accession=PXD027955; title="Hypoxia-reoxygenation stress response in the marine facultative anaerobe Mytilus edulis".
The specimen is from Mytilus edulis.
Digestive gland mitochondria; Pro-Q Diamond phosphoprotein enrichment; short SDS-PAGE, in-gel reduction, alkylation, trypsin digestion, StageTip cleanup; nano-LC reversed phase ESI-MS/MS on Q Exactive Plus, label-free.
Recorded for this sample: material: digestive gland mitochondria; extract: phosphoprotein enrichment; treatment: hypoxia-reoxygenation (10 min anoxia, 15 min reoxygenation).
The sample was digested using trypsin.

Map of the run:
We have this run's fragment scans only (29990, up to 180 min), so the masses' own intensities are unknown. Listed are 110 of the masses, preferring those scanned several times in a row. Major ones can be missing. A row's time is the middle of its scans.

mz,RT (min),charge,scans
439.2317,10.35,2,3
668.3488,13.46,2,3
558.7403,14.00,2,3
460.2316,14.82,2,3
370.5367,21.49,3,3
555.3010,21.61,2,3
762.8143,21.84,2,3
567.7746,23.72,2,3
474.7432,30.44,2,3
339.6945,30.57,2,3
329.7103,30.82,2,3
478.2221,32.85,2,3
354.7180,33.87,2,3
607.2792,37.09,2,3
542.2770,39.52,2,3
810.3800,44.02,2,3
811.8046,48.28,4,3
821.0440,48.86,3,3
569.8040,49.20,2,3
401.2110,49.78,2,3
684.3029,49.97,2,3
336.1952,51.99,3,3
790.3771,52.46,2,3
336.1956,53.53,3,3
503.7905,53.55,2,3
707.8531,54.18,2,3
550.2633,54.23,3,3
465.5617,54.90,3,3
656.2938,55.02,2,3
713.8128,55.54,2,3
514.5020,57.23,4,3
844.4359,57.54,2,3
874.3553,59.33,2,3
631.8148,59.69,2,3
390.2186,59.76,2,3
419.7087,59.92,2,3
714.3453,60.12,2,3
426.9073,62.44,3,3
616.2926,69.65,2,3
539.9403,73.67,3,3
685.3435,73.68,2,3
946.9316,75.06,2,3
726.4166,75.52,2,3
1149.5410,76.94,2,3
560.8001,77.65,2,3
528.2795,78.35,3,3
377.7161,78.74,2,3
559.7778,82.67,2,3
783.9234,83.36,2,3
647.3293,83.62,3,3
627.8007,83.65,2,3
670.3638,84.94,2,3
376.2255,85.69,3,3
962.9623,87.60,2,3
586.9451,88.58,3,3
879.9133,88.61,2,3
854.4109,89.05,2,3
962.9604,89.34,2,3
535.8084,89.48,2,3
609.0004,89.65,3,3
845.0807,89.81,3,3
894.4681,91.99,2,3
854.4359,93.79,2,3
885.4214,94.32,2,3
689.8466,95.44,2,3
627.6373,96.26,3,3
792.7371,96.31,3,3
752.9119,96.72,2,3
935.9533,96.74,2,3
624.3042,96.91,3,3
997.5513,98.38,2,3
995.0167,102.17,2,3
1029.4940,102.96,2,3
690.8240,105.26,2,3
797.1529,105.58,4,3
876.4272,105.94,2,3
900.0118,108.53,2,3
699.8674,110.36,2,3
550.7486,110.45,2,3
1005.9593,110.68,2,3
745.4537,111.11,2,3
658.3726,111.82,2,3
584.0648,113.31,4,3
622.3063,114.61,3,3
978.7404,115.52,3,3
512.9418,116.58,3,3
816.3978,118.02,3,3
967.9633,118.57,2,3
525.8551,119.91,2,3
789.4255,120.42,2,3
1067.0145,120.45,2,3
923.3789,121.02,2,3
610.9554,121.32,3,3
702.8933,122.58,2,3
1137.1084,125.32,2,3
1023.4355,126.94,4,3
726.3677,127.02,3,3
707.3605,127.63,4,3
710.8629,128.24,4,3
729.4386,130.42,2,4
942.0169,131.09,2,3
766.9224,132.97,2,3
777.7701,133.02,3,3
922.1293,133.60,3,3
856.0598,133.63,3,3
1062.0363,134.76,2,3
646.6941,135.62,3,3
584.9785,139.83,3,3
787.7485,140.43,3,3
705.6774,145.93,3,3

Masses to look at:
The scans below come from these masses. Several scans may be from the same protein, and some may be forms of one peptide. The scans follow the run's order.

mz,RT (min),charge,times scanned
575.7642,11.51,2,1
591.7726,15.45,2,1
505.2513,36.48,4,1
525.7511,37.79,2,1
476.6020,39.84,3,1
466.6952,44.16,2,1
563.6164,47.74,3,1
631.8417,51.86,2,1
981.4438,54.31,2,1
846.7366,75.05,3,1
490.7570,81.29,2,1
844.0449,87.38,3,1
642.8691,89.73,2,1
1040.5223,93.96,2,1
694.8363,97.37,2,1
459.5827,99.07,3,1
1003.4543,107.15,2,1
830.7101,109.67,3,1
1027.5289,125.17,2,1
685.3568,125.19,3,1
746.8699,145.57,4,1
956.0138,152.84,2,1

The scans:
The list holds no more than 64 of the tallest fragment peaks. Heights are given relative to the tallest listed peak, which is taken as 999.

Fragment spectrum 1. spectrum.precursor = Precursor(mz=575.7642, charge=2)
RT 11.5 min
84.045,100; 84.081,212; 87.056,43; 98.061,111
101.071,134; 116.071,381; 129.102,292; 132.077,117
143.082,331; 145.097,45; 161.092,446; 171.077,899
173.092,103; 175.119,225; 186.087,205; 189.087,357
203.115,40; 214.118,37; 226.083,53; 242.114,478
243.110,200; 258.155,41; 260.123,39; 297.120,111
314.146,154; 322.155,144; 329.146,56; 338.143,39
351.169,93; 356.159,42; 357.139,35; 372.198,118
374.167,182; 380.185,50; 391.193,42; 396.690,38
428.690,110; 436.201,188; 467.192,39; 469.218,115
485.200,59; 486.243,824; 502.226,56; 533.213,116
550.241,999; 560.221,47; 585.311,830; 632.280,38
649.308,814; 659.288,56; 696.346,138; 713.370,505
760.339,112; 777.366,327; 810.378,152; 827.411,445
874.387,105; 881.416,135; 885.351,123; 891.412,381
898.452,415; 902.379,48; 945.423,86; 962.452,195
Potential peptides:
* STANQVNNM[+15.9949]R (prob. 90%)
Source protein: PACSIN (MEDL_31775, A0A8S3SMM5)
Assignments: [(84.045, "imm(Q-NH3)"), (87.056, "imm(N)"), (101.071, "imm(Q)"), (145.097, "internal TA-CO"), (161.092, "a2"), (171.077, "b2-H2O"), (173.092, "internal TA"), (175.119, "y1"), (186.087, "internal AN"), (189.087, "b2"), (214.118, "internal VN"), (242.114, "b3-H2O"), (243.110, "internal NQ"), (258.155, "y2-CH4SO"), (260.123, "b3"), (314.146, "internal ANQ"), (322.155, "y2"), (356.159, "b4-H2O"), (357.139, "b4-NH3"), (372.198, "y3-CH4SO"), (374.167, "b4"), (436.201, "y3"), (485.200, "b5-NH3"), (486.243, "y4-CH4SO"), (502.226, "b5"), (533.213, "y4-NH3"), (550.241, "y4"), (585.311, "y5-CH4SO"), (632.280, "y5-NH3"), (649.308, "y5"), (713.370, "y6-CH4SO"), (760.339, "y6-NH3"), (777.366, "y6"), (827.411, "y7-CH4SO"), (874.387, "y7-NH3"), (891.412, "y7"), (898.452, "y8-CH4SO"), (945.423, "y8-NH3"), (962.452, "y8")]

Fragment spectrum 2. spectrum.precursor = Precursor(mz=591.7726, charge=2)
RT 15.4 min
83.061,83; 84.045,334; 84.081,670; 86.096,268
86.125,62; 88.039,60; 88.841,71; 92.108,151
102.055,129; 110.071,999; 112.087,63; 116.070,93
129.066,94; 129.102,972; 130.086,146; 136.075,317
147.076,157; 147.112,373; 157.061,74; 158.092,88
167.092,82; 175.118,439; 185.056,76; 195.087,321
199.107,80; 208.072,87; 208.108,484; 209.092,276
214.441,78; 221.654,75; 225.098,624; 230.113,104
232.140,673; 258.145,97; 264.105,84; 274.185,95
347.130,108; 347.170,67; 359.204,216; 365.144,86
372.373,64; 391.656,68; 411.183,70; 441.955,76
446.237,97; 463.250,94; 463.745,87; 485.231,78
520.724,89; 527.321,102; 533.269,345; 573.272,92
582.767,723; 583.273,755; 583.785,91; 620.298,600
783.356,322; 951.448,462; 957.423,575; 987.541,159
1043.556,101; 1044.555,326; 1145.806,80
Potential peptides:
* QPSSYSSSPSR (prob. 99%)
Source protein: Wiskott-Aldrich syndrome protein family member (MEDL_65504, A0A8S3VA01)
Assignments: [(84.045, "imm(Q-NH3)"), (112.087, "imm(R-NH3)"), (136.075, "imm(Y)"), (158.092, "y1-NH3"), (175.118, "y1"), (208.108, "b2-H2O"), (209.092, "b2-NH3"), (359.204, "y3"), (446.237, "y4"), (533.269, "y5"), (582.767, "precursor-H2O^2"), (583.273, "precursor-H2O^2 M+1"), (620.298, "y6"), (783.356, "y7"), (957.423, "y9")]

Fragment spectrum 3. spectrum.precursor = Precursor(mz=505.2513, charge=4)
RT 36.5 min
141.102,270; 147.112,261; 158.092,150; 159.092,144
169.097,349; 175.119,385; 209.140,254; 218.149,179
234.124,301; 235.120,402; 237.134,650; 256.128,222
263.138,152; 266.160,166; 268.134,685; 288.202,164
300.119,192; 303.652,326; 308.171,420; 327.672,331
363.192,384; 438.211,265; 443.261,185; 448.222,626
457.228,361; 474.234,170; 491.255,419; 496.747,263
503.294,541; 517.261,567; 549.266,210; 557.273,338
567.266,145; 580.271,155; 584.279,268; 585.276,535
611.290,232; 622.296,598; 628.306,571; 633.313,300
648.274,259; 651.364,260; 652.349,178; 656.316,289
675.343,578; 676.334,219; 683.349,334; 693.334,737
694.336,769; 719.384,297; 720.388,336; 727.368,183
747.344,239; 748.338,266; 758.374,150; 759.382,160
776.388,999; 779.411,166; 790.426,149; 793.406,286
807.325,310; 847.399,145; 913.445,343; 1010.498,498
Potential peptides:
* HKGDFPAPASPHTGDTLNR (prob. 99%)
Source protein: PACSIN (MEDL_31775, A0A8S3SMM5)
Assignments: [(158.092, "y1-NH3"), (175.119, "y1"), (256.128, "internal PAS"), (266.160, "b2"), (438.211, "b4"), (448.222, "y8-H2O^2"), (457.228, "y8^2"), (496.747, "y9-H2O^2"), (503.294, "y4"), (549.266, "y10^2"), (567.266, "b5-H2O"), (585.276, "b5"), (633.313, "y12^2"), (675.343, "y6"), (758.374, "y7-H2O"), (776.388, "y7"), (913.445, "y8"), (1010.498, "y9")]

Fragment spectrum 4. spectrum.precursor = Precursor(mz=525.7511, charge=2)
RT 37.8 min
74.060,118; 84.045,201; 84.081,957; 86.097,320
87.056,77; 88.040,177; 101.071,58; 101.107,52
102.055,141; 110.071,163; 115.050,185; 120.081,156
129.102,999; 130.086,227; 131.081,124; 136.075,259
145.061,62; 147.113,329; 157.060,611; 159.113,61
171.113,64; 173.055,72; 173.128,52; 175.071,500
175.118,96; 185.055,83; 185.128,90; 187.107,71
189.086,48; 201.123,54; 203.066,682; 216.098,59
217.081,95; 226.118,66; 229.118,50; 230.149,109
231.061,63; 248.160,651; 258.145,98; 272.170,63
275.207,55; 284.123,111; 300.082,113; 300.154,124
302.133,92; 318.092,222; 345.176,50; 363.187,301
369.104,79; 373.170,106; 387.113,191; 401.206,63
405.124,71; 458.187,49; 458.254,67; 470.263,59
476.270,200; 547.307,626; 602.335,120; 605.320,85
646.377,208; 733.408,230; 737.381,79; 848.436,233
Potential peptides:
* SDDSVALDTK (prob. 99%)
Source protein: PACSIN (MEDL_31775, A0A8S3SMM5)
Assignments: [(74.060, "imm(T)"), (84.081, "imm(K-NH3)"), (86.097, "imm(L/I)"), (88.040, "imm(D)"), (101.107, "imm(K)"), (129.102, "y1-H2O"), (130.086, "y1-NH3"), (147.113, "y1"), (159.113, "internal SV-CO"), (171.113, "internal VA"), (175.071, "a2"), (185.055, "b2-H2O"), (185.128, "internal AL"), (187.107, "internal SV"), (189.086, "internal DT-CO"), (201.123, "internal LD-CO"), (203.066, "b2"), (217.081, "internal DT"), (229.118, "internal LD"), (230.149, "y2-H2O"), (231.061, "internal DD"), (248.160, "y2"), (258.145, "internal SVA"), (284.123, "internal DSV-H2O"), (300.082, "b3-H2O"), (300.154, "internal ALD"), (302.133, "internal DSV"), (318.092, "b3"), (345.176, "y3-H2O"), (363.187, "y3"), (373.170, "internal DSVA"), (387.113, "b4-H2O"), (405.124, "b4"), (476.270, "y4"), (547.307, "y5"), (646.377, "y6"), (733.408, "y7"), (848.436, "y8")]

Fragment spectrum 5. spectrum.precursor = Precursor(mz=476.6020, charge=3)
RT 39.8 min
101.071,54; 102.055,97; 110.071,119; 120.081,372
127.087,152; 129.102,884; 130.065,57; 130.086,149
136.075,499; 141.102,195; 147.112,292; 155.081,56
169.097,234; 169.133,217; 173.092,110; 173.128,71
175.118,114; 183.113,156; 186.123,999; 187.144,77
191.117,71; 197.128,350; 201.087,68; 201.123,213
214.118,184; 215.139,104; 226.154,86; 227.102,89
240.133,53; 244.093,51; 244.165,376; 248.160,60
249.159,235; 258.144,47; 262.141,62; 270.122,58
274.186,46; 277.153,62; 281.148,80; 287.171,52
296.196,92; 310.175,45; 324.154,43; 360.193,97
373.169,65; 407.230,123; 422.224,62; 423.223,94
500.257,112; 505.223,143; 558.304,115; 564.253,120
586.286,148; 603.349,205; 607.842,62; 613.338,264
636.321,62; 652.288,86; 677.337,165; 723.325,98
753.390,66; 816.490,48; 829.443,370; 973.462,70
Potential peptides:
* NVVTGKPEPVYPK (prob. 99%)
Source protein: Anoctamin (MEDL_22418, A0A8S3RFU4)
Assignments: [(102.055, "imm(E)"), (129.102, "y1-H2O"), (130.086, "y1-NH3"), (136.075, "imm(Y)"), (147.112, "y1"), (186.123, "a2"), (214.118, "b2"), (226.154, "y2-H2O"), (240.133, "internal VTG-H2O"), (244.165, "y2"), (258.144, "internal VTG"), (287.171, "internal TGK"), (324.154, "internal PEP"), (360.193, "internal PVY"), (407.230, "y3"), (423.223, "internal PEPV"), (558.304, "y10^2"), (586.286, "internal PEPVY"), (603.349, "y5"), (607.842, "y11^2"), (829.443, "y7")]

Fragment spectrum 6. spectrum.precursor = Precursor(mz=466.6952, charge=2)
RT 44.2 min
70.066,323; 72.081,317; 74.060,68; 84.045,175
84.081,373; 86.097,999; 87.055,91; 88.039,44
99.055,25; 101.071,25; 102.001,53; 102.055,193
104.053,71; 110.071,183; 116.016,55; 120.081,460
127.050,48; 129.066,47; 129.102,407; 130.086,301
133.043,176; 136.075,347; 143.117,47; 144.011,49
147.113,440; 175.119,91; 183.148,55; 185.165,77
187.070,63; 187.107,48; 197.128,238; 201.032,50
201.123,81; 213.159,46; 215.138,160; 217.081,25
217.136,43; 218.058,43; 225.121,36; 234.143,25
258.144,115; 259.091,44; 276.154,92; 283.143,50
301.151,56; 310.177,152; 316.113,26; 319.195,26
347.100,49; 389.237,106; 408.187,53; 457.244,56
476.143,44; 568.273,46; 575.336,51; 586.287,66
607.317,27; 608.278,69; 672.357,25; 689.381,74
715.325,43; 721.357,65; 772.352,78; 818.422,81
Potential peptides:
* C[+57.0215]GEEFYK (prob. 99%)
Source protein: PACSIN (MEDL_31775, A0A8S3SMM5)
Assignments: [(84.045, "imm(E-H2O)"), (84.081, "imm(K-NH3)"), (102.055, "imm(E)"), (120.081, "imm(F)"), (129.102, "y1-H2O"), (130.086, "y1-NH3"), (133.043, "a1"), (136.075, "imm(Y)"), (147.113, "y1"), (218.058, "b2"), (310.177, "y2"), (316.113, "internal GEE"), (347.100, "b3"), (457.244, "y3"), (476.143, "b4"), (568.273, "y4-H2O"), (586.287, "y4"), (715.325, "y5"), (772.352, "y6")]

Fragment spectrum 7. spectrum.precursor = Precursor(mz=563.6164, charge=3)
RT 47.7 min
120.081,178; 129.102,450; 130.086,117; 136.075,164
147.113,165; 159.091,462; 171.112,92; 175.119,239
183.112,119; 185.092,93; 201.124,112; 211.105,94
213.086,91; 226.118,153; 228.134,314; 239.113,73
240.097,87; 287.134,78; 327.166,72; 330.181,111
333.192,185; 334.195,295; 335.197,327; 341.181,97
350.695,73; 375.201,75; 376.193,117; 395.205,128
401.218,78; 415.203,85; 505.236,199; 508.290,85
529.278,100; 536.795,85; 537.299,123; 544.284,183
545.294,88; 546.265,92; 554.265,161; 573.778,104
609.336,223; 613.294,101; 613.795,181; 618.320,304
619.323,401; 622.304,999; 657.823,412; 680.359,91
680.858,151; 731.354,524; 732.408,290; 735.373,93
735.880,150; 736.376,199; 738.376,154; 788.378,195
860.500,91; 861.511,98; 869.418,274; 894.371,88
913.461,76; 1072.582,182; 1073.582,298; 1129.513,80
Potential peptides:
* LNFAPSETERPASNR (prob. 99%)
Source protein: IRS-type PTB domain-containing protein (MEDL_20994, A0A8S3RFC9)
Assignments: [(120.081, "imm(F)"), (175.119, "y1"), (211.105, "b2-NH3"), (228.134, "b2"), (350.695, "y6^2"), (375.201, "b3"), (376.193, "y3"), (544.284, "y5"), (573.778, "y10^2"), (613.294, "b6-NH3"), (613.795, "y11-NH3^2"), (622.304, "y11^2"), (657.823, "y12^2"), (731.354, "y13^2"), (788.378, "y14^2"), (1129.513, "y10-NH3")]

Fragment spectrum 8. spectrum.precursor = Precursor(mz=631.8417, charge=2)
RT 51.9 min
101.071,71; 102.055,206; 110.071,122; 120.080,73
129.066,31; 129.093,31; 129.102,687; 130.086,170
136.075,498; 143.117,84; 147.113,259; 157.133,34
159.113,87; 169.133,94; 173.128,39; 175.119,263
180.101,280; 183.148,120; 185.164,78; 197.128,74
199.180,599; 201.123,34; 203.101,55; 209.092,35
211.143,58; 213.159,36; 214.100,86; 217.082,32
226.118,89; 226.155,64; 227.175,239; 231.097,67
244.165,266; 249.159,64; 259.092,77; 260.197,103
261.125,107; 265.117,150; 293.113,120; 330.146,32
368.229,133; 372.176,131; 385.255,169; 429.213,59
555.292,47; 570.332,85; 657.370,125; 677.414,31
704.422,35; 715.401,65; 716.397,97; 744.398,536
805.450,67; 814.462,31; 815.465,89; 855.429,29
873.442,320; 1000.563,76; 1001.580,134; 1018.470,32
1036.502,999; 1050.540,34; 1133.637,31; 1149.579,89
Potential peptides:
* IIYESSGQPIR (prob. 99%)
Source protein: STARD3 (MEDL_2537, A0A8S3PTJ2)
Assignments: [(101.071, "imm(Q)"), (102.055, "imm(E)"), (136.075, "imm(Y)"), (175.119, "y1"), (183.148, "internal PI-CO"), (199.180, "a2"), (211.143, "internal PI"), (217.082, "internal ES"), (226.118, "internal QP"), (227.175, "b2"), (265.117, "internal YE-CO"), (293.113, "internal YE"), (368.229, "y3-NH3"), (385.255, "y3"), (570.332, "y5"), (657.370, "y6"), (744.398, "y7"), (855.429, "y8-H2O"), (873.442, "y8"), (1036.502, "y9"), (1149.579, "y10")]

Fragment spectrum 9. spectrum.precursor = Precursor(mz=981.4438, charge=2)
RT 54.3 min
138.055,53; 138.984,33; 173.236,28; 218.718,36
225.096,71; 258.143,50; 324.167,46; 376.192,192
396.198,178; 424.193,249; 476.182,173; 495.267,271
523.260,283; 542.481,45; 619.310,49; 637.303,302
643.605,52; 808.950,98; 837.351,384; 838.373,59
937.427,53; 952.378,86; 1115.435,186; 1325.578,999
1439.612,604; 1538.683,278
Potential peptides:
* GTYHYMSTRNNNFSNR (prob. 40%)
* something else (prob. 60%)
Source protein: Uncharacterized protein (MEDL_68199, A0A8S3VRK5), if the peptide is right
Assignments: [(376.192, "y3"), (523.260, "y4"), (637.303, "y5"), (837.351, "b14^2"), (1325.578, "b11"), (1439.612, "b12")]

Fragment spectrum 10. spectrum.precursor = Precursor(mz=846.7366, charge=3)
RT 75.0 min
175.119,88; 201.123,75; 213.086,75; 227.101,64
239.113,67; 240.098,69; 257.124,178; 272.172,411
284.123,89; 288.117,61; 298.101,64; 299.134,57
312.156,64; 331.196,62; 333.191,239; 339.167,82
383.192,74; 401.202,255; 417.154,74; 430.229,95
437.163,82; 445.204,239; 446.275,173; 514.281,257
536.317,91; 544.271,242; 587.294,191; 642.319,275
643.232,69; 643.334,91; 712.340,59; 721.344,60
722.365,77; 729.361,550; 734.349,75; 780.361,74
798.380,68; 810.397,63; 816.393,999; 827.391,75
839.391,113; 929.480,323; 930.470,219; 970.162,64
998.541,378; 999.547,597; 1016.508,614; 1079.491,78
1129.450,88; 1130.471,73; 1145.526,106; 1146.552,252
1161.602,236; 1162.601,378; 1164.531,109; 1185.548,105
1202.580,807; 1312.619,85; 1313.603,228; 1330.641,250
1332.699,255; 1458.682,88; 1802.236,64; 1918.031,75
Potential peptides:
* TSQQVVDSYAQQGESLSSQNQPR selected as M+1 (prob. 99%)
Source protein: Exocyst complex component Sec8 (MEDL_37198, A0A8S3STY9)
Assignments: [(175.119, "y1"), (201.123, "internal SL"), (257.124, "internal QQ"), (272.172, "y2"), (299.134, "b3-H2O"), (401.202, "internal VVDS"), (437.163, "internal DSYA"), (445.204, "b4"), (544.271, "b5"), (643.334, "b6"), (712.340, "y6-NH3"), (721.344, "y13-NH3^2"), (729.361, "y6"), (798.380, "y7-H2O"), (816.393, "y7"), (827.391, "b8-H2O"), (929.480, "y8"), (1016.508, "y9"), (1079.491, "b10"), (1185.548, "y11-NH3"), (1202.580, "y11"), (1312.619, "y12-H2O"), (1313.603, "y12-NH3"), (1330.641, "y12"), (1458.682, "y13")]

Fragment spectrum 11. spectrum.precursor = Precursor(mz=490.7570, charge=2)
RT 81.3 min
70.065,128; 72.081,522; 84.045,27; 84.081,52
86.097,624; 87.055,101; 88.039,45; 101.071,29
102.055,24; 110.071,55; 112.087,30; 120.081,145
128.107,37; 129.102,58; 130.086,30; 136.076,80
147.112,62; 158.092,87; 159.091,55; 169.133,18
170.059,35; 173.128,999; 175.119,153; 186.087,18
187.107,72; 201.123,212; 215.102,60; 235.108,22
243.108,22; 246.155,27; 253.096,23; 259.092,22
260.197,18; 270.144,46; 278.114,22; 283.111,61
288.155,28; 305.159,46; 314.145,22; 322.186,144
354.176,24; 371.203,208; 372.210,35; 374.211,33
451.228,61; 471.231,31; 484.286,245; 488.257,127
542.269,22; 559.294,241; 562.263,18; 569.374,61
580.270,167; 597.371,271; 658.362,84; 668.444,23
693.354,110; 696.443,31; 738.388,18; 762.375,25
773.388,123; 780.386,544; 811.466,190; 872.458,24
Potential peptides:
* SLSLEEFR (prob. 99%)
Source protein: Crustacean calcium-binding protein 23,Calcyphosin,Calcyphosin-like protein (MEDL_16816, A0A8S3RAP9)
Assignments: [(84.045, "imm(E-H2O)"), (86.097, "imm(L/I)"), (102.055, "imm(E)"), (112.087, "imm(R-NH3)"), (120.081, "imm(F)"), (158.092, "y1-NH3"), (173.128, "a2"), (175.119, "y1"), (201.123, "b2"), (259.092, "internal EE"), (270.144, "b3-H2O"), (288.155, "b3"), (305.159, "y2-NH3"), (322.186, "y2"), (451.228, "y3"), (562.263, "y4-H2O"), (580.270, "y4"), (693.354, "y5"), (762.375, "y6-H2O"), (780.386, "y6")]
Likely interfering peptide: RVDILVDVANQAR (3+), giving y2 246.155, b3 371.203, y3 374.211, b4 484.286, y4 488.257, y5 559.294, b5 597.371, y6 658.362, b6 696.443, y7 773.388, b7 811.466, y8 872.458

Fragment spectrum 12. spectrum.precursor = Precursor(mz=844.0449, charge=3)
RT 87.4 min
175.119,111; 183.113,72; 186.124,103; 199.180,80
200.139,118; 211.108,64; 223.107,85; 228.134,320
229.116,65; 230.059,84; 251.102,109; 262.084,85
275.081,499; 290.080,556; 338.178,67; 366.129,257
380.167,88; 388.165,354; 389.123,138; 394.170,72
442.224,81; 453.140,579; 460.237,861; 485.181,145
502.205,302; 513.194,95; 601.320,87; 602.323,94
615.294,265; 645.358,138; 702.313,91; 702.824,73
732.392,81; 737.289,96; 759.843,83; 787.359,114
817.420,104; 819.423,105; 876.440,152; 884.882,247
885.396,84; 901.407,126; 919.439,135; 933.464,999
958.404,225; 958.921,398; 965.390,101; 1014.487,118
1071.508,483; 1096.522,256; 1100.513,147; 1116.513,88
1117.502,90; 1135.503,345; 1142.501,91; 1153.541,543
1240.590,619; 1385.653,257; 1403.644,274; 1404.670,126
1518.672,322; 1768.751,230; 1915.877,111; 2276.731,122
Potential peptides:
* INC[+57.0215]NIFSYDYSGYGGSSGKPSEK (prob. 99%)
Source protein: Protein ABHD13 (MEDL_51481, A0A8S3U7F4)
Assignments: [(186.124, "internal GK"), (200.139, "a2"), (211.108, "b2-NH3"), (223.107, "internal SY-CO"), (228.134, "b2"), (251.102, "internal SY"), (275.081, "internal NC[+57.0215]"), (366.129, "internal SYD"), (388.165, "b3"), (389.123, "internal NC[+57.0215]N"), (442.224, "y4-H2O"), (460.237, "y4"), (485.181, "b4-NH3"), (502.205, "b4"), (513.194, "internal FSYD"), (615.294, "b5"), (645.358, "y6"), (702.313, "y14^2"), (732.392, "y7"), (759.843, "y15^2"), (819.423, "y8"), (876.440, "y9"), (884.882, "y17^2"), (933.464, "y10"), (958.404, "y18^2"), (1096.522, "y11"), (1153.541, "y12"), (1240.590, "y13"), (1385.653, "y14-H2O"), (1403.644, "y14"), (1518.672, "y15"), (1768.751, "y17")]

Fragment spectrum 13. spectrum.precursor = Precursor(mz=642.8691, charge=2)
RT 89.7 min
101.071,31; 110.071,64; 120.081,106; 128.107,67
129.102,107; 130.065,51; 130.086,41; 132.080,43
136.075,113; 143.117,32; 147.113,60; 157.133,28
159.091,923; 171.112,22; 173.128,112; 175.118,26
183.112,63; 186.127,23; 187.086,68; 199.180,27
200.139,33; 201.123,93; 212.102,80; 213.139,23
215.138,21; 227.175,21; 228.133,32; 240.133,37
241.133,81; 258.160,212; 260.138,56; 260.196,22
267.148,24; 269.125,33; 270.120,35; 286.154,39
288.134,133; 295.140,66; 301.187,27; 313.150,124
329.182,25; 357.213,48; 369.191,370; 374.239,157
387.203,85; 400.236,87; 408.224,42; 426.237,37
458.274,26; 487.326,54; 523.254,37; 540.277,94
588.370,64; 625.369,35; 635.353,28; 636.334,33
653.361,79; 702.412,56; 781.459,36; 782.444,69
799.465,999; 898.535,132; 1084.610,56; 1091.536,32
Potential peptides:
* VTWVPNTINLK (prob. 99%)
Source protein: Immunoglobulin V-set domain-containing protein (MEDL_24508, A0A8S3RLU0)
Assignments: [(129.102, "y1-H2O"), (130.086, "y1-NH3"), (147.113, "y1"), (159.091, "imm(W)"), (173.128, "a2"), (183.112, "b2-H2O"), (200.139, "internal IN-CO"), (201.123, "b2"), (212.102, "internal PN"), (215.138, "internal TI"), (228.133, "internal IN"), (258.160, "internal WV-CO"), (260.138, "internal TW-CO"), (260.196, "y2"), (286.154, "internal WV"), (288.134, "internal TW"), (295.140, "internal PNT-H2O"), (313.150, "internal PNT"), (329.182, "internal NTI"), (357.213, "y3-NH3"), (369.191, "b3-H2O"), (374.239, "y3"), (387.203, "b3"), (400.236, "y7^2"), (487.326, "y4"), (540.277, "internal PNTIN"), (588.370, "y5"), (653.361, "internal PNTINL"), (702.412, "y6"), (781.459, "y7-H2O"), (782.444, "y7-NH3"), (799.465, "y7"), (898.535, "y8"), (1084.610, "y9")]

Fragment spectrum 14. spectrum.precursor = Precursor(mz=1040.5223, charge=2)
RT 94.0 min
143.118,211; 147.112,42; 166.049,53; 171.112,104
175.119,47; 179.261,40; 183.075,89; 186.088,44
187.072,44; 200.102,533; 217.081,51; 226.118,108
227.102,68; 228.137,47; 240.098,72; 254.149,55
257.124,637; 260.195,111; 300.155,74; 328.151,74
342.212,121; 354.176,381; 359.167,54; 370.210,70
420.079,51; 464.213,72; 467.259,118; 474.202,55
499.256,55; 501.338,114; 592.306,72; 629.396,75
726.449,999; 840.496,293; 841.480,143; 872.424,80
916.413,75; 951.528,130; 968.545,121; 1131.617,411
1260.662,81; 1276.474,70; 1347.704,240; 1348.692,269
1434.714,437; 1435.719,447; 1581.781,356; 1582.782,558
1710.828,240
Potential peptides:
* AQGIEFSSEYQNPQQILK (prob. 99%)
Source protein: Wiskott-Aldrich syndrome protein family member (MEDL_65504, A0A8S3VA01)
Assignments: [(143.118, "internal GI-CO"), (147.112, "y1"), (171.112, "internal GI"), (183.075, "b2-NH3"), (186.088, "internal QG"), (200.102, "b2"), (217.081, "internal SE"), (226.118, "internal PQ"), (240.098, "b3-NH3"), (257.124, "b3"), (260.195, "y2"), (300.155, "internal GIE"), (342.212, "a4"), (354.176, "internal PQQ"), (370.210, "b4"), (467.259, "internal PQQI"), (499.256, "b5"), (501.338, "y4"), (629.396, "y5"), (726.449, "y6"), (840.496, "y7"), (951.528, "y8-NH3"), (968.545, "y8"), (1131.617, "y9"), (1260.662, "y10"), (1347.704, "y11"), (1434.714, "y12"), (1435.719, "y12 M+1"), (1581.781, "y13"), (1582.782, "y13 M+1"), (1710.828, "y14")]

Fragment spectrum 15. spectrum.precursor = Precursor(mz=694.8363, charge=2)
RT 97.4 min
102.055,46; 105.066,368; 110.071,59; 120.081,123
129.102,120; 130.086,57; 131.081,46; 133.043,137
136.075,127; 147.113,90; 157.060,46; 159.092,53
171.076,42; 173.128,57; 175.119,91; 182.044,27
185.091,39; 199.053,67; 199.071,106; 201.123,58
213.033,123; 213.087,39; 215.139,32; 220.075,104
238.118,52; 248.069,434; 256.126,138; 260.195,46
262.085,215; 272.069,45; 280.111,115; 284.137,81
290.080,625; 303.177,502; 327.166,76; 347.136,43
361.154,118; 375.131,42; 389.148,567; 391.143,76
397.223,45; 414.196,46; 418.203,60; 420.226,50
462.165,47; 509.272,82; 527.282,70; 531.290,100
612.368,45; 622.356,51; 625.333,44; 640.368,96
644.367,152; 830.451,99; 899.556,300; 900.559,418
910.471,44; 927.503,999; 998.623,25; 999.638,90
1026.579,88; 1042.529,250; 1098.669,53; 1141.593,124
Potential peptides:
* SC[+57.0215]VDPWLLDQR (prob. 99%)
Source protein: E3 ubiquitin-protein ligase RNF130,RING finger protein 150,Protein goliath,E3 ubiquitin-protein ligase RNF128,E3 ubiquitin-protein ligase RNF149 (MEDL_64016, A0A8S3V2U0)
Assignments: [(133.043, "imm(C(cam))"), (159.092, "imm(W)"), (175.119, "y1"), (220.075, "a2"), (248.069, "b2"), (303.177, "y2"), (347.136, "b3"), (375.131, "internal C[+57.0215]VD"), (397.223, "internal PWL"), (418.203, "y3"), (462.165, "b4"), (531.290, "y4"), (625.333, "internal PWLLD"), (644.367, "y5"), (830.451, "y6"), (910.471, "y7-NH3"), (927.503, "y7"), (1042.529, "y8"), (1141.593, "y9")]

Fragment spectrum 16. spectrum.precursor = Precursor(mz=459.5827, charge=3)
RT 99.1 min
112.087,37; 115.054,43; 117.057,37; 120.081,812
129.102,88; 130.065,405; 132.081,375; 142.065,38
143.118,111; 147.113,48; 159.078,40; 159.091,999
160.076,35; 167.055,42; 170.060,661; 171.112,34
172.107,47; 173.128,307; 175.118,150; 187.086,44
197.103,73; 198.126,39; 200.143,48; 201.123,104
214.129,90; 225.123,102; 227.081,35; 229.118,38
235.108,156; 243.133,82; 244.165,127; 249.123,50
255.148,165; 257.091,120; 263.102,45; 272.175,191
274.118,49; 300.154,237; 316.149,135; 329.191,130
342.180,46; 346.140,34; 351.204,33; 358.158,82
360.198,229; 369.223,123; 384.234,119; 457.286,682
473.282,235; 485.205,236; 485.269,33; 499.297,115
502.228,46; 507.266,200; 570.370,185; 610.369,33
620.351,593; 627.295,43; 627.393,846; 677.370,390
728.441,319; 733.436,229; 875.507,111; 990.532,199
Potential peptides:
* WSIDFTGIGRPK (prob. 99%)
Source protein: ER membrane protein complex subunit 4 (MEDL_14068, A0A8S3QWU9)
Assignments: [(112.087, "imm(R-NH3)"), (120.081, "imm(F)"), (129.102, "y1-H2O"), (147.113, "y1"), (159.091, "imm(W)"), (244.165, "y2"), (274.118, "b2"), (316.149, "internal SID"), (384.234, "internal GIGR"), (457.286, "y4"), (502.228, "b4"), (570.370, "y5"), (610.369, "y6-NH3"), (627.393, "y6"), (728.441, "y7"), (875.507, "y8"), (990.532, "y9")]

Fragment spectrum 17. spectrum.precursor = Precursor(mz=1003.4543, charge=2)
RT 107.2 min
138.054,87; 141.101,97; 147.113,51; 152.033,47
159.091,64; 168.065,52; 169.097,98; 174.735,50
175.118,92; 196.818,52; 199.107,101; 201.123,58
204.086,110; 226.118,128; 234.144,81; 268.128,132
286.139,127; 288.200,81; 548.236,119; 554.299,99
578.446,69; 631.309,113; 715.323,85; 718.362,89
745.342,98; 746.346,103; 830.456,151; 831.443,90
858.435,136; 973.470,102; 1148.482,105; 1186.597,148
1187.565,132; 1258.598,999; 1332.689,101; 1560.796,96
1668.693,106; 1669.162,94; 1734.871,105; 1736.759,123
Potential peptides:
* APTSFDEPSTDINSYFSK (prob. 99%)
Source protein: Exocyst complex component Sec8 (MEDL_37198, A0A8S3STY9)
Assignments: [(141.101, "a2"), (147.113, "y1"), (169.097, "b2"), (199.107, "internal PT"), (234.144, "y2"), (268.128, "internal PTS-H2O"), (286.139, "internal PTS"), (548.236, "internal PTSFD"), (631.309, "y5"), (745.342, "y6"), (858.435, "y7"), (973.470, "y8"), (1148.482, "b11"), (1258.598, "y11"), (1736.759, "y15")]

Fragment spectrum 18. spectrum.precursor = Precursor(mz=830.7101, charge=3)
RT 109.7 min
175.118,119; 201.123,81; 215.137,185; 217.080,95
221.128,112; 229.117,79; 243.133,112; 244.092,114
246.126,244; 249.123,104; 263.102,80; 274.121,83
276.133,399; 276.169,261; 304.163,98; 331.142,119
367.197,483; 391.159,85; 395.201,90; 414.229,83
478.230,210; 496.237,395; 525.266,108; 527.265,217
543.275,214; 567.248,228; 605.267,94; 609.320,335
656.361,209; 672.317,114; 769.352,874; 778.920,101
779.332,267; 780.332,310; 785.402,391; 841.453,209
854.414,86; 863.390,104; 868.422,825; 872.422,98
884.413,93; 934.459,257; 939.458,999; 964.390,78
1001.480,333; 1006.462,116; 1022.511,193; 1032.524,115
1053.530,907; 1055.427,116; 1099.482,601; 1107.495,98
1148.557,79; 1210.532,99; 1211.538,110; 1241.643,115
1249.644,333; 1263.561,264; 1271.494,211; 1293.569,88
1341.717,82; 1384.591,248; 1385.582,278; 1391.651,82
Potential peptides:
* IGDKELESEFDQC[+57.0215]AVC[+57.0215]IEGYK (prob. 99%)
Source protein: E3 ubiquitin-protein ligase RNF130,RING finger protein 150,Protein goliath,E3 ubiquitin-protein ligase RNF128,E3 ubiquitin-protein ligase RNF149 (MEDL_64016, A0A8S3V2U0)
Assignments: [(215.137, "internal EL-CO"), (217.080, "internal ES"), (243.133, "internal EL"), (244.092, "internal DQ"), (246.126, "internal C[+57.0215]I-CO"), (263.102, "internal FD"), (274.121, "internal C[+57.0215]I"), (331.142, "internal C[+57.0215]AV"), (367.197, "y3"), (391.159, "internal FDQ"), (414.229, "b4"), (478.230, "y4-H2O"), (496.237, "y4"), (525.266, "b5-H2O"), (543.275, "b5"), (605.267, "y10-H2O^2"), (609.320, "y5"), (656.361, "b6"), (769.352, "y6"), (785.402, "b7"), (854.414, "b8-H2O"), (868.422, "y7"), (872.422, "b8"), (939.458, "y8"), (1001.480, "b9"), (1099.482, "y9"), (1148.557, "b10"), (1210.532, "y10-NH3"), (1211.538, "y10-NH3 M+1"), (1263.561, "b11"), (1391.651, "b12")]

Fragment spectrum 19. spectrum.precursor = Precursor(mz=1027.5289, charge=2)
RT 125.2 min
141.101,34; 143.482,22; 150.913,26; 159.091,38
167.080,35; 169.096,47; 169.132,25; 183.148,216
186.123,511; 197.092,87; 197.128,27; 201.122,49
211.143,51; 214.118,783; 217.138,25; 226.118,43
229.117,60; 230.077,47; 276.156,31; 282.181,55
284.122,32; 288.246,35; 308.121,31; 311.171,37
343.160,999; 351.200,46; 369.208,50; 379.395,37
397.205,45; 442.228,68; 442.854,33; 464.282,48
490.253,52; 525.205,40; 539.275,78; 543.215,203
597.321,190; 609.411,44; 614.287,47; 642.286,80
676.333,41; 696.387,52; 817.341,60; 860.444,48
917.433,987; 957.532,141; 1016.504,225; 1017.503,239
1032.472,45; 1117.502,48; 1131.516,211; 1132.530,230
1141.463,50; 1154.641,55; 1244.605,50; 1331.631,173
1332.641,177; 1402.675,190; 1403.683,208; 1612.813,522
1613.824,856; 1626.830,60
Potential peptides:
* NVEVPIASIDVPSGWDVEK (prob. 99%)
Source protein: NAD(P)H-hydrate epimerase (MEDL_46147, A0A8S3TXE1)
Assignments: [(159.091, "imm(W)"), (169.132, "internal VP-CO"), (183.148, "internal PI-CO"), (186.123, "a2"), (197.092, "b2-NH3"), (197.128, "internal VP"), (201.122, "internal SI"), (211.143, "internal PI"), (214.118, "b2"), (229.117, "internal VE"), (276.156, "y2"), (282.181, "internal PIA"), (343.160, "b3"), (442.228, "b4"), (490.253, "y4"), (539.275, "b5"), (543.215, "internal PSGWD"), (597.321, "internal PIASID"), (614.287, "y11-NH3^2"), (642.286, "internal PSGWDV"), (676.333, "y5"), (917.433, "y8"), (1016.504, "y9"), (1017.503, "y9 M+1"), (1131.516, "y10"), (1244.605, "y11"), (1331.631, "y12"), (1332.641, "y12 M+1"), (1402.675, "y13"), (1403.683, "y13 M+1"), (1612.813, "y15"), (1613.824, "y15 M+1")]

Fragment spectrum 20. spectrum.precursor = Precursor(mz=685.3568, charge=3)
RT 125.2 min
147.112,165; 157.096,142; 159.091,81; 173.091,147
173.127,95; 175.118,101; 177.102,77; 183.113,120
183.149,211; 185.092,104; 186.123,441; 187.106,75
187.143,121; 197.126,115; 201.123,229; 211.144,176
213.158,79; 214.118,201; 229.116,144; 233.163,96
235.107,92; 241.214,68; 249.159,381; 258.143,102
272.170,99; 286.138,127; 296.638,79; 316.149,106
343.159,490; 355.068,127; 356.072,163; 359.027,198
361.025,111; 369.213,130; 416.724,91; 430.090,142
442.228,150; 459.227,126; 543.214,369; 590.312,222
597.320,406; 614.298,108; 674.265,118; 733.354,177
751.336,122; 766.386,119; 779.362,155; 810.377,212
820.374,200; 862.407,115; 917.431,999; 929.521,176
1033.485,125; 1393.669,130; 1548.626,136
The same neutral mass as scan 19, at another charge and at about the same time. Recurring here: scan 19's b2, b3, b4 and y8.
Potential peptides:
* NVEVPIASIDVPSGWDVEK (prob. 90%)
Source protein: NAD(P)H-hydrate epimerase (MEDL_46147, A0A8S3TXE1)
Assignments: [(147.112, "y1"), (159.091, "imm(W)"), (186.123, "a2"), (214.118, "b2"), (258.143, "y2-H2O"), (316.149, "internal SID"), (343.159, "b3"), (369.213, "internal PIAS"), (442.228, "b4"), (543.214, "internal PSGWD"), (597.320, "internal PIASID"), (614.298, "y11-NH3^2"), (733.354, "y6"), (820.374, "y7"), (917.431, "y8")]

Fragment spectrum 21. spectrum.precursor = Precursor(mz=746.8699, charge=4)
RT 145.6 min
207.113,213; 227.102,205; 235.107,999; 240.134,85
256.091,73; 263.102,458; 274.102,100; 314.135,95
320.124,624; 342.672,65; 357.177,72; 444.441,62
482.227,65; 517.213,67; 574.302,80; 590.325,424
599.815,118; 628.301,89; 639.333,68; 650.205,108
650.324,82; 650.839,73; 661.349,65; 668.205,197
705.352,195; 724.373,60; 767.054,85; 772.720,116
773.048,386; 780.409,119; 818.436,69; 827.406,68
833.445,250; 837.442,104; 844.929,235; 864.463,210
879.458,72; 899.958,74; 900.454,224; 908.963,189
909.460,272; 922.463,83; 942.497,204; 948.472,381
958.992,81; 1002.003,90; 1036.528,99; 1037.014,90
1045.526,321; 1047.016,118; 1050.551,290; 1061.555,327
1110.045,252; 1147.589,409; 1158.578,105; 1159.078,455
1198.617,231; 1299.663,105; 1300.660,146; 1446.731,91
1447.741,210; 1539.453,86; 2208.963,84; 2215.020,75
Potential peptides:
* DFGLSFPESSVQELFTHIDKDGSGTIR selected as M+2 (prob. 99%)
Source protein: Crustacean calcium-binding protein 23,Calcyphosin,Calcyphosin-like protein (MEDL_16816, A0A8S3RAP9)
Assignments: [(227.102, "internal PE"), (235.107, "a2"), (263.102, "b2"), (314.135, "internal PES"), (320.124, "b3"), (357.177, "internal VQE"), (590.325, "y6"), (599.815, "y11^2"), (639.333, "y17^3"), (705.352, "y7"), (772.720, "y21^3"), (773.048, "y21^3 M+1"), (780.409, "y14^2"), (833.445, "y8"), (844.929, "y15^2"), (899.958, "y16-H2O^2"), (900.454, "y16-NH3^2"), (908.963, "y16^2"), (909.460, "y16^2 M+1"), (948.472, "y9"), (1002.003, "y18^2"), (1036.528, "y19-H2O^2"), (1037.014, "y19-NH3^2"), (1045.526, "y19^2"), (1061.555, "y10"), (1110.045, "y20^2"), (1158.578, "y21^2"), (1159.078, "y21^2 M+1"), (1198.617, "y11"), (1299.663, "y12"), (1300.660, "y12 M+1"), (1446.731, "y13"), (1447.741, "y13 M+1")]

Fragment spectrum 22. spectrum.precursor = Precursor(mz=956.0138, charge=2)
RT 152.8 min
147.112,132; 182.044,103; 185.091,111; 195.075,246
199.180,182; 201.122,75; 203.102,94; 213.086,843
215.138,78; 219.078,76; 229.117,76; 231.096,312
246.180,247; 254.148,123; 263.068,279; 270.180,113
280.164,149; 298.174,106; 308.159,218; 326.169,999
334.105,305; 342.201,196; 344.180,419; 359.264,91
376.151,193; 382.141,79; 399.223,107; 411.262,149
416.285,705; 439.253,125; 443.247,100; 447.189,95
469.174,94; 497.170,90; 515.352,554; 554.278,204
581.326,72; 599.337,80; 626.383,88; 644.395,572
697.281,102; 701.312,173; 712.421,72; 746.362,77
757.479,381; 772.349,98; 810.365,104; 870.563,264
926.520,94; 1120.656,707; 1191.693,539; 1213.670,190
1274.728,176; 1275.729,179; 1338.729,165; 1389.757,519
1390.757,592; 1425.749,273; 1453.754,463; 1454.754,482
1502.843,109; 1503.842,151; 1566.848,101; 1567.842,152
Potential peptides: no peptide assigned

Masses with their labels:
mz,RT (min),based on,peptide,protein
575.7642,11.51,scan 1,STANQVNNM[+15.9949]R,PACSIN (A0A8S3SMM5)
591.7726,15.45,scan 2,QPSSYSSSPSR,Wiskott-Aldrich syndrome protein family member (A0A8S3VA01)
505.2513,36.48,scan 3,HKGDFPAPASPHTGDTLNR,PACSIN (A0A8S3SMM5)
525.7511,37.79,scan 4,SDDSVALDTK,PACSIN (A0A8S3SMM5)
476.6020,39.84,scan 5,NVVTGKPEPVYPK,Anoctamin (A0A8S3RFU4)
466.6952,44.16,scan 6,C[+57.0215]GEEFYK,PACSIN (A0A8S3SMM5)
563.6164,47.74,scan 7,LNFAPSETERPASNR,IRS-type PTB domain-containing protein (A0A8S3RFC9)
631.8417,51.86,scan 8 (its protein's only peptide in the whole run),IIYESSGQPIR,STARD3 (A0A8S3PTJ2) (rests on one peptide)
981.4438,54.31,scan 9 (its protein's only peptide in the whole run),GTYHYMSTRNNNFSNR (only a guess),"Uncharacterized protein (A0A8S3VRK5), if the peptide is right (rests on one peptide)"
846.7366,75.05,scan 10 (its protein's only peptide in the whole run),TSQQVVDSYAQQGESLSSQNQPR selected as M+1,Exocyst complex component Sec8 (A0A8S3STY9) (rests on one peptide)
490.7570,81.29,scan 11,SLSLEEFR,"Crustacean calcium-binding protein 23,Calcyphosin,Calcyphosin-like protein (A0A8S3RAP9)"
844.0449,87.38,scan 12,INC[+57.0215]NIFSYDYSGYGGSSGKPSEK,Protein ABHD13 (A0A8S3U7F4)
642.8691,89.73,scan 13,VTWVPNTINLK,Immunoglobulin V-set domain-containing protein (A0A8S3RLU0)
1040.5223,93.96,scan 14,AQGIEFSSEYQNPQQILK,Wiskott-Aldrich syndrome protein family member (A0A8S3VA01)
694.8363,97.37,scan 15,SC[+57.0215]VDPWLLDQR,"E3 ubiquitin-protein ligase RNF130,RING finger protein 150,Protein goliath,E3 ubiquitin-protein ligase RNF128,E3 ubiquitin-protein ligase RNF149 (A0A8S3V2U0)"
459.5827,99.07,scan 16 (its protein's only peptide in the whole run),WSIDFTGIGRPK,ER membrane protein complex subunit 4 (A0A8S3QWU9) (rests on one peptide)
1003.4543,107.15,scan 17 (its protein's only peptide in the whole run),APTSFDEPSTDINSYFSK,Exocyst complex component Sec8 (A0A8S3STY9) (rests on one peptide)
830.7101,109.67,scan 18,IGDKELESEFDQC[+57.0215]AVC[+57.0215]IEGYK,"E3 ubiquitin-protein ligase RNF130,RING finger protein 150,Protein goliath,E3 ubiquitin-protein ligase RNF128,E3 ubiquitin-protein ligase RNF149 (A0A8S3V2U0)"
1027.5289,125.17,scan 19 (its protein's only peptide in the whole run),NVEVPIASIDVPSGWDVEK,NAD(P)H-hydrate epimerase (A0A8S3TXE1) (rests on one peptide)
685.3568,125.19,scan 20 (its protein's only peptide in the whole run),NVEVPIASIDVPSGWDVEK,NAD(P)H-hydrate epimerase (A0A8S3TXE1) (rests on one peptide)
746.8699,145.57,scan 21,DFGLSFPESSVQELFTHIDKDGSGTIR selected as M+2,"Crustacean calcium-binding protein 23,Calcyphosin,Calcyphosin-like protein (A0A8S3RAP9)"
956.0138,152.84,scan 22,unassigned,-

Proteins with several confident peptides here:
- Scans 1, 3, 4 and 6: 4 peptides of PACSIN (MEDL_31775, A0A8S3SMM5). These scans cover residues 157-176, 322-340 and 541-547 of its 580 residues.
- Scans 2 and 14: 2 peptides of Wiskott-Aldrich syndrome protein family member (MEDL_65504, A0A8S3VA01). These scans cover residues 187-204 and 386-396 of its 568 residues.
- Scans 10 and 17: 2 peptides of Exocyst complex component Sec8 (MEDL_37198, A0A8S3STY9). These scans cover residues 302-324 and 398-415 of its 558 residues.
- Scans 11 and 21: 2 peptides of Crustacean calcium-binding protein 23,Calcyphosin,Calcyphosin-like protein (MEDL_16816, A0A8S3RAP9). These scans cover residues 37-44 and 49-75 of its 186 residues.
- Scans 15 and 18: 2 peptides of E3 ubiquitin-protein ligase RNF130,RING finger protein 150,Protein goliath,E3 ubiquitin-protein ligase RNF128,E3 ubiquitin-protein ligase RNF149 (MEDL_64016, A0A8S3V2U0). These scans cover residues 141-161 and 178-188 of its 316 residues.